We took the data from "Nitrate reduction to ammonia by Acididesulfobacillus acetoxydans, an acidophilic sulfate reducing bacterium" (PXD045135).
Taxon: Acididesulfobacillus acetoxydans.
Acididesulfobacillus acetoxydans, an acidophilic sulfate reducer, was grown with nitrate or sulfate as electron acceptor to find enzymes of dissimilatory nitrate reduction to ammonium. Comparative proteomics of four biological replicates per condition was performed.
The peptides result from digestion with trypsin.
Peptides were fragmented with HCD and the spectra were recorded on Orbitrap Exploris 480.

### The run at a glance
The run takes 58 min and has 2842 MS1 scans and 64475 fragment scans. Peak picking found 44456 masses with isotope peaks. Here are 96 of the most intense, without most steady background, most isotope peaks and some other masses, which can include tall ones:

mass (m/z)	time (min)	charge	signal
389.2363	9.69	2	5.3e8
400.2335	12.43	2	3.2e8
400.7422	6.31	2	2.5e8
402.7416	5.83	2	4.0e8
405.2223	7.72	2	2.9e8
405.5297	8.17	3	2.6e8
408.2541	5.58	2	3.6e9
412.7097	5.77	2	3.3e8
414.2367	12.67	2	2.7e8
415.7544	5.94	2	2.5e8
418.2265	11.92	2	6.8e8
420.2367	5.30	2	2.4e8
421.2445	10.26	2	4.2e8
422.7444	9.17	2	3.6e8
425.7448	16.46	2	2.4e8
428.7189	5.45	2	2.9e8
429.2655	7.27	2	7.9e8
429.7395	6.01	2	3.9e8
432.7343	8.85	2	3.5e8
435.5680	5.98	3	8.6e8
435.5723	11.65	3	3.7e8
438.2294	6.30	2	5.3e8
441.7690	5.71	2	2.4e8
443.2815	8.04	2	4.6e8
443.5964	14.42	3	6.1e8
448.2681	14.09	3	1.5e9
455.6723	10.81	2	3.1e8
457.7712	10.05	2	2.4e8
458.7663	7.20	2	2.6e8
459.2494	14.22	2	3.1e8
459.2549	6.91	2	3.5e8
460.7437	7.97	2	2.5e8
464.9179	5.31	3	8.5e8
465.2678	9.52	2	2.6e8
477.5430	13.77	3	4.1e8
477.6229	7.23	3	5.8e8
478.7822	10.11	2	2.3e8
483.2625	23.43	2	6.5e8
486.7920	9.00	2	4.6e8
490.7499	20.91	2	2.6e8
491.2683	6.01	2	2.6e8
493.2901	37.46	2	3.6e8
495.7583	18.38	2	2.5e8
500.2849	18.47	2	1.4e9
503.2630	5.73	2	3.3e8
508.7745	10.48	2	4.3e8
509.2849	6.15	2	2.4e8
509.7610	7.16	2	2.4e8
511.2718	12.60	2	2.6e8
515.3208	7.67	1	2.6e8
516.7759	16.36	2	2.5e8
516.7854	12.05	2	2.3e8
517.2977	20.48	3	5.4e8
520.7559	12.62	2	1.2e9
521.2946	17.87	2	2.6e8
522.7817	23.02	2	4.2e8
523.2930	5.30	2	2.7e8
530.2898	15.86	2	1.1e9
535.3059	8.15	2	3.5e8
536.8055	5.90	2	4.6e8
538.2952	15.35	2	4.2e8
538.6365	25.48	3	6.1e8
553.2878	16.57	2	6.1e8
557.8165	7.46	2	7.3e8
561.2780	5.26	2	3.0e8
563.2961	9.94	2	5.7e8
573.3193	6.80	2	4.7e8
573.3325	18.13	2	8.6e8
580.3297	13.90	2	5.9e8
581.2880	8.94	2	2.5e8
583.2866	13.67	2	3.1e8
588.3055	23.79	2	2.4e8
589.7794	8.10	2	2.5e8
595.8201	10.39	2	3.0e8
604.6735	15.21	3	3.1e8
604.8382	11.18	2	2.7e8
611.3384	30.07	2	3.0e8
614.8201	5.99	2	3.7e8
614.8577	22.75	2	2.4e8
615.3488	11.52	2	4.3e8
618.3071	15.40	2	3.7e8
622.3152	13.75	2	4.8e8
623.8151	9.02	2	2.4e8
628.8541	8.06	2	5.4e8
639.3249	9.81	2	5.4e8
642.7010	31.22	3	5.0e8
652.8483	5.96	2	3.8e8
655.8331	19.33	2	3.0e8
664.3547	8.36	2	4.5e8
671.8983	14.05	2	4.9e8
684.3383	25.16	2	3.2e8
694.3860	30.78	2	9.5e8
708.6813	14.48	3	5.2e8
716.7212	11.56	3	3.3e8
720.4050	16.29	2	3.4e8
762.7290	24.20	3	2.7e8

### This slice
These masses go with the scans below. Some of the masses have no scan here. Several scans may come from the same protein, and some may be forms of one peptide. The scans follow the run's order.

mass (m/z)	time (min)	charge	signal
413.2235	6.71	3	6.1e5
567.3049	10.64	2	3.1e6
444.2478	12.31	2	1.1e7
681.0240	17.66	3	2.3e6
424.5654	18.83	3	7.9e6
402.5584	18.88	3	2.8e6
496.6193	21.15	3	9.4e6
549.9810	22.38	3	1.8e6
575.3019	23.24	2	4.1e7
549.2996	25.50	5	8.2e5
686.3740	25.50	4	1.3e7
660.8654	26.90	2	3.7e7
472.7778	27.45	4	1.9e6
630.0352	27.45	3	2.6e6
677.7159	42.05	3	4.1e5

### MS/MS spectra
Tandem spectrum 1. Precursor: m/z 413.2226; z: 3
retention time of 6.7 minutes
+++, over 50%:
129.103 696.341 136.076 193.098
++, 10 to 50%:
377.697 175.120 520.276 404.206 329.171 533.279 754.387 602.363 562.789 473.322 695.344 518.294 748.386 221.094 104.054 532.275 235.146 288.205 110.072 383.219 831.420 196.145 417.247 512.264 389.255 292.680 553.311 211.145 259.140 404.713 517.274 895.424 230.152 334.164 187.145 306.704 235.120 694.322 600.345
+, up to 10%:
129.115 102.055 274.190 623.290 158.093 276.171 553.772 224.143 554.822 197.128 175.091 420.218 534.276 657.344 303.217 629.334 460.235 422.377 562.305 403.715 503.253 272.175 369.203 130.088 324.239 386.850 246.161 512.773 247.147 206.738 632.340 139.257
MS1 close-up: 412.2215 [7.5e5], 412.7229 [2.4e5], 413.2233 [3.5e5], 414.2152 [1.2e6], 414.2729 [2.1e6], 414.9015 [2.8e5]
Sequence: LTKM[Oxidation]TEELTR
Conf.: 99%
Annotated peaks: E immonium at 102.055, M immonium at 104.054, R immonium at 129.115, y1-NH3 at 158.093, y1 at 175.120, a2 at 187.145, b2-H2O at 197.128, y2-NH3 at 259.140, y2 at 276.171, y3 at 389.255, y8-H2O²⁺ at 503.253, y8²⁺ at 512.264, y4 at 518.294, b9²⁺ at 532.275, y9-H2O²⁺ at 553.772, y9²⁺ at 562.789, y5-H2O at 629.334, y6 at 748.386, y7 at 895.424

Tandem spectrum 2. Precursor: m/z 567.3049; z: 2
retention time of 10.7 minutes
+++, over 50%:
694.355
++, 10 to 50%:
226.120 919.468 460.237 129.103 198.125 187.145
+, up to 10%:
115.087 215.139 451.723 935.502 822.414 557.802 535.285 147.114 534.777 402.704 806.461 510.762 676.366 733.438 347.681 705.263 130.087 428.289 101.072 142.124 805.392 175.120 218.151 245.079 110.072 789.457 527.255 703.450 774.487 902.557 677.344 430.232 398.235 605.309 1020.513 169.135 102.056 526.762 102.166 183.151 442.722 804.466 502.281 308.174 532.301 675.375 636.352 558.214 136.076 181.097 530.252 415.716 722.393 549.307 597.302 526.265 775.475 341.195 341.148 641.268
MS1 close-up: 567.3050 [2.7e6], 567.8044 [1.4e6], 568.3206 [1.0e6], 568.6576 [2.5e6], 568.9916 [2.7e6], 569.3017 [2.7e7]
Sequence: ITPQPSRYTA
Conf.: 99%
Annotated peaks: Q immonium at 101.072, Y immonium at 136.076, a2 at 187.145, int. PQ-CO at 198.125, b2 at 215.139, int. PQ at 226.120, int. PSR at 341.195, y6²⁺ at 347.681, y7-H2O²⁺ at 402.704, y8-NH3²⁺ at 451.723, y8²⁺ at 460.237, y9²⁺ at 510.762, y5 at 597.302, int. PSRYT at 605.309, y6 at 694.355, y7-NH3 at 805.392, y7 at 822.414, y8 at 919.468, y9 at 1020.513

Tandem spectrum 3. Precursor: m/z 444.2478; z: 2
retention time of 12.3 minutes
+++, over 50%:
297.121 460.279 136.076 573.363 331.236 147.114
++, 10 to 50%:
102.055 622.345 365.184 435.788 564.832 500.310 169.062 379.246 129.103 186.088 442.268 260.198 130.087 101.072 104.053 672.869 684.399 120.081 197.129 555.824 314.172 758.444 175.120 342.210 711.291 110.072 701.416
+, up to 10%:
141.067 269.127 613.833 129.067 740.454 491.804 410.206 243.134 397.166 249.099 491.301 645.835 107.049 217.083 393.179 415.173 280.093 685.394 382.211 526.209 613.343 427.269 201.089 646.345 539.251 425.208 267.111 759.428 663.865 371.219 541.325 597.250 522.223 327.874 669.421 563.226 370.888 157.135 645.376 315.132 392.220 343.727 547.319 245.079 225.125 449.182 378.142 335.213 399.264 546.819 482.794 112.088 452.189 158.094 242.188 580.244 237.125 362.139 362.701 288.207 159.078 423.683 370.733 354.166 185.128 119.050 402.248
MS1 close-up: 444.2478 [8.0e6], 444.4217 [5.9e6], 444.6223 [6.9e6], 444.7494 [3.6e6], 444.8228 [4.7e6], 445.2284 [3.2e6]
Sequence: EGQLEALK
Conf.: 99%
Annotated peaks: Q immonium at 101.072, a1 at 102.055, y1-H2O at 129.103, y1-NH3 at 130.087, y1 at 147.114, int. AL-CO at 157.135, int. GQ-CO at 158.094, a2 at 159.078, b2-H2O at 169.062, int. AL at 185.128, int. GQ at 186.088, int. EA at 201.089, int. LE-H2O at 225.125, y2-H2O at 242.188, int. LE at 243.134, y2 at 260.198, b3-H2O at 297.121, int. LEA at 314.172, b3 at 315.132, y3 at 331.236, y6-H2O²⁺ at 342.210, b4-H2O at 410.206, y4-H2O at 442.268, y4 at 460.279, b5-H2O at 539.251, y5 at 573.363, y6-NH3 at 684.399, y6 at 701.416, y7 at 758.444
Probably co-isolated: MQHEANYTDEELAKRNLR (5+), giving y1 at 175.120, y2 at 288.207, b3 at 397.166, y3 at 402.248, b4 at 526.209, b5 at 597.250, b6 at 711.291

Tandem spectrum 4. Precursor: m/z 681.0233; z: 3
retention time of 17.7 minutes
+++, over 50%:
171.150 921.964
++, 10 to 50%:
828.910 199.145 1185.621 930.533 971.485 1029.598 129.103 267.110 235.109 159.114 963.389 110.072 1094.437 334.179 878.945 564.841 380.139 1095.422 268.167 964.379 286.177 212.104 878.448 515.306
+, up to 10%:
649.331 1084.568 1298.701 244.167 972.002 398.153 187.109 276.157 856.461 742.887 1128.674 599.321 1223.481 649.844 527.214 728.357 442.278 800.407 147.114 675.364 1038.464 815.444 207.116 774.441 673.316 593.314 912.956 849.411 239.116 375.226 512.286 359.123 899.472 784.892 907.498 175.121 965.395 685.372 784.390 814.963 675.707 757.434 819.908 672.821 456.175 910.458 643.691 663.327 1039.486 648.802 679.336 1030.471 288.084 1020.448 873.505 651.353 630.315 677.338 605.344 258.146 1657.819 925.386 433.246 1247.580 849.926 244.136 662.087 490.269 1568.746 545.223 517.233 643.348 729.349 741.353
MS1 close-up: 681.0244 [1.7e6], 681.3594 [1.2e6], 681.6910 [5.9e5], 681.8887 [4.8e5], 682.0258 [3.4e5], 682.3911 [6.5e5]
Sequence: VVSVGDDAITIDKESHVEK
Conf.: 99%
Annotated peaks: H immonium at 110.072, y1-H2O at 129.103, y1 at 147.114, int. VS-CO at 159.114, a2 at 171.150, int. VS at 187.109, b2 at 199.145, y2-H2O at 258.146, b3-H2O at 268.167, y2 at 276.157, b3 at 286.177, int. GDD at 288.084, int. GDDA at 359.123, y3 at 375.226, y4 at 512.286, y10²⁺ at 593.314, y5 at 599.321, y12²⁺ at 685.372, y6 at 728.357, y13²⁺ at 742.887, y14²⁺ at 800.407, y15-H2O²⁺ at 819.908, y15²⁺ at 828.910, y7 at 856.461, y16²⁺ at 878.448, y16²⁺ iso1 at 878.945, y17-H2O²⁺ at 912.956, y17²⁺ at 921.964, y8 at 971.485, y9 at 1084.568, b12 at 1185.621, y11 at 1298.701
Probably co-isolated: AYVVGVLKEGAEK (2+), giving b2 at 235.109, b3 at 334.179, b4 at 433.246, b5 at 490.269, y7 at 774.441, y8 at 873.505, y9 at 930.533, y10 at 1029.598, y11 at 1128.674

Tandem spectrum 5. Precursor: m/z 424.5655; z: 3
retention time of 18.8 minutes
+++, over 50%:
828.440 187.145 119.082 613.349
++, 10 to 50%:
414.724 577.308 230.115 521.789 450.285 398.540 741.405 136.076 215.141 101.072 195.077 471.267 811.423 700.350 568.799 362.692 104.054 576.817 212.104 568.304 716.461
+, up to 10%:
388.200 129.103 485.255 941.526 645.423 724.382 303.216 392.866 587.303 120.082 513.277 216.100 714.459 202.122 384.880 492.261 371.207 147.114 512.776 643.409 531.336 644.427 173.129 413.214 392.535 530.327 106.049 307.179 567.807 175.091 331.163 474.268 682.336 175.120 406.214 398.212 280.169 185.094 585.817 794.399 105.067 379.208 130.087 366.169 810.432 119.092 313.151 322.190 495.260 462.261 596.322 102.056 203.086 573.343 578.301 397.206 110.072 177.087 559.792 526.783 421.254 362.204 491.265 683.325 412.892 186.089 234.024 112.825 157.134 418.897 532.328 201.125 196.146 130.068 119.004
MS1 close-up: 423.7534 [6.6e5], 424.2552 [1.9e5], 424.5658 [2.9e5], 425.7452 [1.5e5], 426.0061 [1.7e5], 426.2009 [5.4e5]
Sequence: TQTLSQYFRK
Conf.: 99%
Annotated peaks: Q immonium at 101.072, F immonium at 120.082, y1-H2O at 129.103, y1-NH3 at 130.087, Y immonium at 136.076, y1 at 147.114, int. LS-CO at 173.129, int. TL-CO at 187.145, int. LS at 201.125, a2 at 202.122, b2-H2O at 212.104, int. TL at 215.141, int. SQ at 216.100, b2 at 230.115, y2 at 303.216, y4²⁺ at 307.179, b3-H2O at 313.151, b3 at 331.163, y5-NH3²⁺ at 362.692, y5²⁺ at 371.207, y6-NH3²⁺ at 406.214, y6²⁺ at 414.724, y3 at 450.285, y7-H2O²⁺ at 462.261, y7²⁺ at 471.267, y8-NH3²⁺ at 513.277, y8²⁺ at 521.789, y9-H2O²⁺ at 576.817, y9-NH3²⁺ at 577.308, y9²⁺ at 585.817, y4-NH3 at 596.322, y4 at 613.349, y5-NH3 at 724.382, y5 at 741.405, y6-H2O at 810.432, y6 at 828.440, y7 at 941.526

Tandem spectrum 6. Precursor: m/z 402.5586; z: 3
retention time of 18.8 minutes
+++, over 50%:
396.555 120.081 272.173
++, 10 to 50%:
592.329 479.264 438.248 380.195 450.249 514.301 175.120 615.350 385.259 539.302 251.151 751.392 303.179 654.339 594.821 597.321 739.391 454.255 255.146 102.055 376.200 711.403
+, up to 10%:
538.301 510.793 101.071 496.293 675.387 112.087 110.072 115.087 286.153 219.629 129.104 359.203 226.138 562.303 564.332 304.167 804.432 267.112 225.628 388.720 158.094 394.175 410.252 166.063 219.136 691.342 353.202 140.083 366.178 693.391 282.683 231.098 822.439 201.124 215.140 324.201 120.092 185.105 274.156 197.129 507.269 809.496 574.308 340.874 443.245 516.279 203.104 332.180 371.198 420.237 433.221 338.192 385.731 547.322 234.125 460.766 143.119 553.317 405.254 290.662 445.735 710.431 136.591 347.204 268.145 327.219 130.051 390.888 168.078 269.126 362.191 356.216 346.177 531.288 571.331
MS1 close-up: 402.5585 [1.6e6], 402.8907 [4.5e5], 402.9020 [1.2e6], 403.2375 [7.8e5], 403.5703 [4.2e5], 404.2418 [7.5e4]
Sequence: QGLRPGFFQR
Conf.: 99%
Annotated peaks: a1 at 101.071, R-NH3 immonium at 112.087, F immonium at 120.081, a2 at 158.094, b2-H2O at 168.078, y1 at 175.120, b4-H2O²⁺ at 219.136, b4-NH3²⁺ at 219.629, y3²⁺ at 225.628, y2-NH3 at 286.153, y2 at 303.179, y6²⁺ at 376.200, precursor-H2O³⁺ at 396.555, y3-NH3 at 433.221, b4-NH3 at 438.248, b8-H2O²⁺ at 443.245, y7-NH3²⁺ at 445.735, y3 at 450.249, y7²⁺ at 454.255, b9-H2O²⁺ at 507.269, y8²⁺ at 510.793, b9²⁺ at 516.279, y9²⁺ at 539.302, b6-NH3 at 592.329, y4 at 597.321, y5 at 654.339, b7-NH3 at 739.391, y6 at 751.392
Probably co-isolated: IHEVLTEIPR (3+), giving b2 at 251.151, y2 at 272.173, b3 at 380.195, y3 at 385.259, b4 at 479.264, y4 at 514.301, y5 at 615.350, b7 at 822.439

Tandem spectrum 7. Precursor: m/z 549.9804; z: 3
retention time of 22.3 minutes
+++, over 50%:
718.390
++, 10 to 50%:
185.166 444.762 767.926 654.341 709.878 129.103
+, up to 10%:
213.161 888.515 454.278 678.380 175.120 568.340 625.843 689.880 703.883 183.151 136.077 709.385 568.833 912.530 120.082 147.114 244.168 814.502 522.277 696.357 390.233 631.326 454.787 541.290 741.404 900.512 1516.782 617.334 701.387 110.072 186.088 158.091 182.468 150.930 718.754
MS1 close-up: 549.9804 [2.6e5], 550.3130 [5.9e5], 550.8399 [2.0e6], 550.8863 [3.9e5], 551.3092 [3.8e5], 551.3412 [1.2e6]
Sequence: LVGQDLDSFRRLTK
Conf.: 99%
Annotated peaks: F immonium at 120.082, y1-H2O at 129.103, y1 at 147.114, a2 at 185.166, int. GQ at 186.088, b2 at 213.161, y7²⁺ at 454.278, y9²⁺ at 568.340, y10-NH3²⁺ at 617.334, y10²⁺ at 625.843, y11²⁺ at 689.880, y12-H2O²⁺ at 709.385, y12-NH3²⁺ at 709.878, y12²⁺ at 718.390, y13²⁺ at 767.926

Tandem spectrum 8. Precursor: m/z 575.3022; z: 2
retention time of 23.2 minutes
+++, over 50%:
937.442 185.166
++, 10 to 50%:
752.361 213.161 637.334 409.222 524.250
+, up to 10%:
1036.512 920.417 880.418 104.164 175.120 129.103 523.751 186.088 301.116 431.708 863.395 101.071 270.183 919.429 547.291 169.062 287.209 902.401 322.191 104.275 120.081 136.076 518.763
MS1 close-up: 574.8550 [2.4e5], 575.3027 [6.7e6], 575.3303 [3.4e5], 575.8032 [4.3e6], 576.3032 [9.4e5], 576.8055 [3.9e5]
Sequence: LVGQDLDSFR
Conf.: 99%
Annotated peaks: Q immonium at 101.071, F immonium at 120.081, y1 at 175.120, a2 at 185.166, int. GQ at 186.088, b2 at 213.161, b3 at 270.183, int. GQD at 301.116, y2 at 322.191, y3 at 409.222, y7-H2O²⁺ at 431.708, y9²⁺ at 518.763, y4 at 524.250, y5 at 637.334, y6 at 752.361, y7-NH3 at 863.395, y7 at 880.418, y8-H2O at 919.429, y8-NH3 at 920.417, y8 at 937.442, y9 at 1036.512

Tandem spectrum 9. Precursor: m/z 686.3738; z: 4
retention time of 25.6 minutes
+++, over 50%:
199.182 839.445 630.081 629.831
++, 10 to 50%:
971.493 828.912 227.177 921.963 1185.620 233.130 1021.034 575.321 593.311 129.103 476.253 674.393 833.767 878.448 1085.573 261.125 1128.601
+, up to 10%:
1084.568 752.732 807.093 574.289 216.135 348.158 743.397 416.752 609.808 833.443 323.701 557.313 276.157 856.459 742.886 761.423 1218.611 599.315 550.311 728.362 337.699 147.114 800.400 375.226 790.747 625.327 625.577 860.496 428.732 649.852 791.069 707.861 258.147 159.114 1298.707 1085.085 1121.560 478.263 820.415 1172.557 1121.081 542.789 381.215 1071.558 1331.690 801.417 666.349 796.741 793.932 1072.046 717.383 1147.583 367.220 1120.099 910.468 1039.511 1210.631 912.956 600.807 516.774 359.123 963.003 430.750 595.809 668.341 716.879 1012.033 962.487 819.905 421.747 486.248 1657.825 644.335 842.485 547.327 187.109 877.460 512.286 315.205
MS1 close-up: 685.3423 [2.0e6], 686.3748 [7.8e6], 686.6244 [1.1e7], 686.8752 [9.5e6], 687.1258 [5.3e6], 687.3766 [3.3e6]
Against scan 4, the neutral mass is about 701.42 Da heavier. Recurring here: that scan's y9, y10²⁺, y11, y13²⁺, y14²⁺, y15²⁺, y16²⁺ and y17²⁺.
Sequence: IIPYSKVVSVGDDAITIDKESHVEK
Conf.: 99%
Annotated peaks: y1-H2O at 129.103, y1 at 147.114, int. VS-CO at 159.114, int. VS at 187.109, a2 at 199.182, int. SK at 216.135, b2 at 227.177, int. PY-CO at 233.130, y2-H2O at 258.147, int. PY at 261.125, y2 at 276.157, int. SKV at 315.205, int. PYS at 348.158, int. GDDA at 359.123, y3 at 375.226, y7²⁺ at 428.732, int. PYSK at 476.253, y8²⁺ at 486.248, y4 at 512.286, y9²⁺ at 542.789, int. PYSKV at 575.321, y10²⁺ at 593.311, y5 at 599.315, y23⁴⁺ at 629.831, y23⁴⁺ iso1 at 630.081, y11²⁺ at 649.852, int. PYSKVV at 674.393, y6 at 728.362, y13²⁺ at 742.886, y21³⁺ at 752.732, y14²⁺ at 800.400, y22³⁺ at 807.093, y15-H2O²⁺ at 819.905, y15²⁺ at 828.912, y23³⁺ at 839.445, y7 at 856.459, y16²⁺ at 878.448, y17-H2O²⁺ at 912.956, y17²⁺ at 921.963, y18-H2O²⁺ at 962.487, y8 at 971.493, y19-H2O²⁺ at 1012.033, y19²⁺ at 1021.034, y9 at 1084.568, y20²⁺ at 1085.085, y9 iso1 at 1085.573, y21-NH3²⁺ at 1120.099, y21²⁺ at 1128.601, y10 at 1185.620, y11 at 1298.707

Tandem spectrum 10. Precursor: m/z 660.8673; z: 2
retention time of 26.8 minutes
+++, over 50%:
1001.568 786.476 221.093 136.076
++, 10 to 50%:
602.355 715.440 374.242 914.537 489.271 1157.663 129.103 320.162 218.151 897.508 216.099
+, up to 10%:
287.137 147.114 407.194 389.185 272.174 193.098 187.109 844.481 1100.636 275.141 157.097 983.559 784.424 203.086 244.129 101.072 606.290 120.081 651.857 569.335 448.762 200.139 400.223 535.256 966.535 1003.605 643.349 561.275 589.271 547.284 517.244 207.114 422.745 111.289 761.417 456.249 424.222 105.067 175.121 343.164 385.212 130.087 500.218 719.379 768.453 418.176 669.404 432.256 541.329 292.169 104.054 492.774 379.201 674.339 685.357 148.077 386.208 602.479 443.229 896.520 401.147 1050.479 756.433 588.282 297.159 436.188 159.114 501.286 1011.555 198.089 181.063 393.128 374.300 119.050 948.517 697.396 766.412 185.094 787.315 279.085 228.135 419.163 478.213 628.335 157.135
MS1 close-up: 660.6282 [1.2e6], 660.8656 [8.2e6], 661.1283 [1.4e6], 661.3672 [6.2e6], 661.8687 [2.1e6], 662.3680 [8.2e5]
Sequence: YGVSQAILDGVAK
Conf.: 99%
Annotated peaks: Q immonium at 101.072, y1-H2O at 129.103, y1-NH3 at 130.087, Y immonium at 136.076, y1 at 147.114, int. GV at 157.097, int. VS-CO at 159.114, int. VS at 187.109, a2 at 193.098, int. SQ-H2O at 198.089, y2-H2O at 200.139, int. SQ at 216.099, y2 at 218.151, b2 at 221.093, int. GVA at 228.135, int. GVS at 244.129, int. SQA at 287.137, a3 at 292.169, b3 at 320.162, int. DGVA at 343.164, y4 at 374.242, a4 at 379.201, int. LDGV at 385.212, int. VSQA at 386.208, b4-H2O at 389.185, int. SQAI at 400.223, b4 at 407.194, y9-H2O²⁺ at 448.762, y5 at 489.271, y10-NH3²⁺ at 492.774, y10²⁺ at 501.286, b5-H2O at 517.244, b5 at 535.256, b6-H2O at 588.282, b6-NH3 at 589.271, y6 at 602.355, b6 at 606.290, precursor-H2O²⁺ at 651.857, y7 at 715.440, b7 at 719.379, y8 at 786.476, y9-H2O at 896.520, y9-NH3 at 897.508, y9 at 914.537, y10-H2O at 983.559, y10 at 1001.568, y11 at 1100.636, y12 at 1157.663

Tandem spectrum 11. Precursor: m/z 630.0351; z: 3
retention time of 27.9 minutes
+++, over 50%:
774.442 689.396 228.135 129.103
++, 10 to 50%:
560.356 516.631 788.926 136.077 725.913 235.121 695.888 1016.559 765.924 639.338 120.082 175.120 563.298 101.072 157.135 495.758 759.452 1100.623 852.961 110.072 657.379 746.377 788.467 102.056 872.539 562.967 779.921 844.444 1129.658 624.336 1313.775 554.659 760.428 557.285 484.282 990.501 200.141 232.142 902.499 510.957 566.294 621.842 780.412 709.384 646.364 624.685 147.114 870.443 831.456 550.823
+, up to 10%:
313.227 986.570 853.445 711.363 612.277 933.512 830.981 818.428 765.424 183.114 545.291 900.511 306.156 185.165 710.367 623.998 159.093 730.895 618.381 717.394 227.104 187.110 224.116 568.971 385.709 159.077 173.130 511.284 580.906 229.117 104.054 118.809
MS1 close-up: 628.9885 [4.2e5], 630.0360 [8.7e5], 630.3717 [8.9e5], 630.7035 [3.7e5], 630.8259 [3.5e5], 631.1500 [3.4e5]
Sequence: AGVLPHALINNVESKLGR
Conf.: 99%
Annotated peaks: a2 at 101.072, E immonium at 102.056, H immonium at 110.072, y1 at 175.120, a3 at 200.141, b3 at 228.135, int. VE at 229.117, y2 at 232.142, int. PH at 235.121, int. PHA at 306.156, b11²⁺ at 550.823, y5 at 560.356, b7 at 646.364, y12²⁺ at 657.379, y6 at 689.396, y13-NH3²⁺ at 717.394, y13²⁺ at 725.913, b8 at 759.452, y14-H2O²⁺ at 765.424, y14-NH3²⁺ at 765.924, y14²⁺ at 774.442, y7 at 788.467, y15²⁺ at 830.981, b9 at 872.539, y17-NH3²⁺ at 900.511, y8 at 902.499, b10 at 986.570, y9 at 1016.559, b11 at 1100.623, y12 at 1313.775

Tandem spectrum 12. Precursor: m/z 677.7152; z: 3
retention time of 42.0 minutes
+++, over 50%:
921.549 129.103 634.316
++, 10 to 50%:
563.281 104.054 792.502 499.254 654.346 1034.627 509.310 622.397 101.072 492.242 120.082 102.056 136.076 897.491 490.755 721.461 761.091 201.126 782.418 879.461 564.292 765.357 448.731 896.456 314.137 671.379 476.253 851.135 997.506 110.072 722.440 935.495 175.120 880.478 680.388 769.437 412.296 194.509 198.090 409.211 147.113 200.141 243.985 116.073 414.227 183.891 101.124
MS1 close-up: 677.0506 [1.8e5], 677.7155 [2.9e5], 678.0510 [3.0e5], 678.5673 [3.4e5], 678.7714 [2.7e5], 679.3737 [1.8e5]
Sequence: TPDLGGIQNTIEAVLYAKK
Conf.: 99%
Annotated peaks: Q immonium at 101.072, E immonium at 102.056, y1-H2O at 129.103, Y immonium at 136.076, y1 at 147.113, b3 at 314.137, b4-H2O at 409.211, y4 at 509.310, y5 at 622.397, b7 at 654.346, y12-H2O²⁺ at 680.388, y6 at 721.461, b8 at 782.418, y7 at 792.502, b9 at 896.456, y8 at 921.549, b10 at 997.506, y9 at 1034.627
Probably co-isolated: IGKIVVAYDKTGKPITTHDLEVDGAMAAWMR (5+), giving y1 at 175.120, b4 at 412.296, y3 at 492.242, y4 at 563.281, y5 at 634.316, y6 at 765.357

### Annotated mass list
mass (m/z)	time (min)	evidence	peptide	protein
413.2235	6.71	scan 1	LTKM[Oxidation]TEELTR	methylaspartate ammonia-lyase (A0A8S0WDS4)
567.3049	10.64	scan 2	ITPQPSRYTA	Aminotransferase class I and II (A0A8S0WXN3)
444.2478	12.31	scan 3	EGQLEALK	methylaspartate ammonia-lyase (A0A8S0WDS4)
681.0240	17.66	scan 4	VVSVGDDAITIDKESHVEK	PRC-barrel domain protein (A0A8S0VVP1)
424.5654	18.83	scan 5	TQTLSQYFRK	PRC-barrel domain protein (A0A8S0VVP1)
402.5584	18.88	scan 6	QGLRPGFFQR	Aminotransferase class I and II (A0A8S0WXN3)
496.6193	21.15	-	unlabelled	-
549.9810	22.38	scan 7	LVGQDLDSFRRLTK	methylaspartate ammonia-lyase (A0A8S0WDS4)
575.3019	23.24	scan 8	LVGQDLDSFR	methylaspartate ammonia-lyase (A0A8S0WDS4)
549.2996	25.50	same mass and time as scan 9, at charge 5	IIPYSKVVSVGDDAITIDKESHVEK	PRC-barrel domain protein (A0A8S0VVP1)
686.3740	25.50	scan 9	IIPYSKVVSVGDDAITIDKESHVEK	PRC-barrel domain protein (A0A8S0VVP1)
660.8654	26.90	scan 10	YGVSQAILDGVAK	methylaspartate ammonia-lyase (A0A8S0WDS4)
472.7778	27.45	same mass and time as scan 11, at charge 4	AGVLPHALINNVESKLGR	methylaspartate ammonia-lyase (A0A8S0WDS4)
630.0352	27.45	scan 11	AGVLPHALINNVESKLGR	methylaspartate ammonia-lyase (A0A8S0WDS4)
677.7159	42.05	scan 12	TPDLGGIQNTIEAVLYAKK	methylaspartate ammonia-lyase (A0A8S0WDS4)

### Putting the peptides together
- Scans 1, 3, 7, 8, 10, 11 and 12: 7 peptides of methylaspartate ammonia-lyase (DEACI_0128, A0A8S0WDS4). These scans cover residues 101-121, 133-145, 190-207, 282-289 and 332-350 of its 425 residues.
- Scans 2 and 6: 2 peptides of Aminotransferase class I and II (DEACI_1389, A0A8S0WXN3). These scans cover residues 284-293 and 391-400 of its 400 residues.
- Scans 4, 5 and 9: 3 peptides of PRC-barrel domain protein (DEACI_0527, A0A8S0VVP1). These scans cover residues 52-76 and 190-199 of its 256 residues.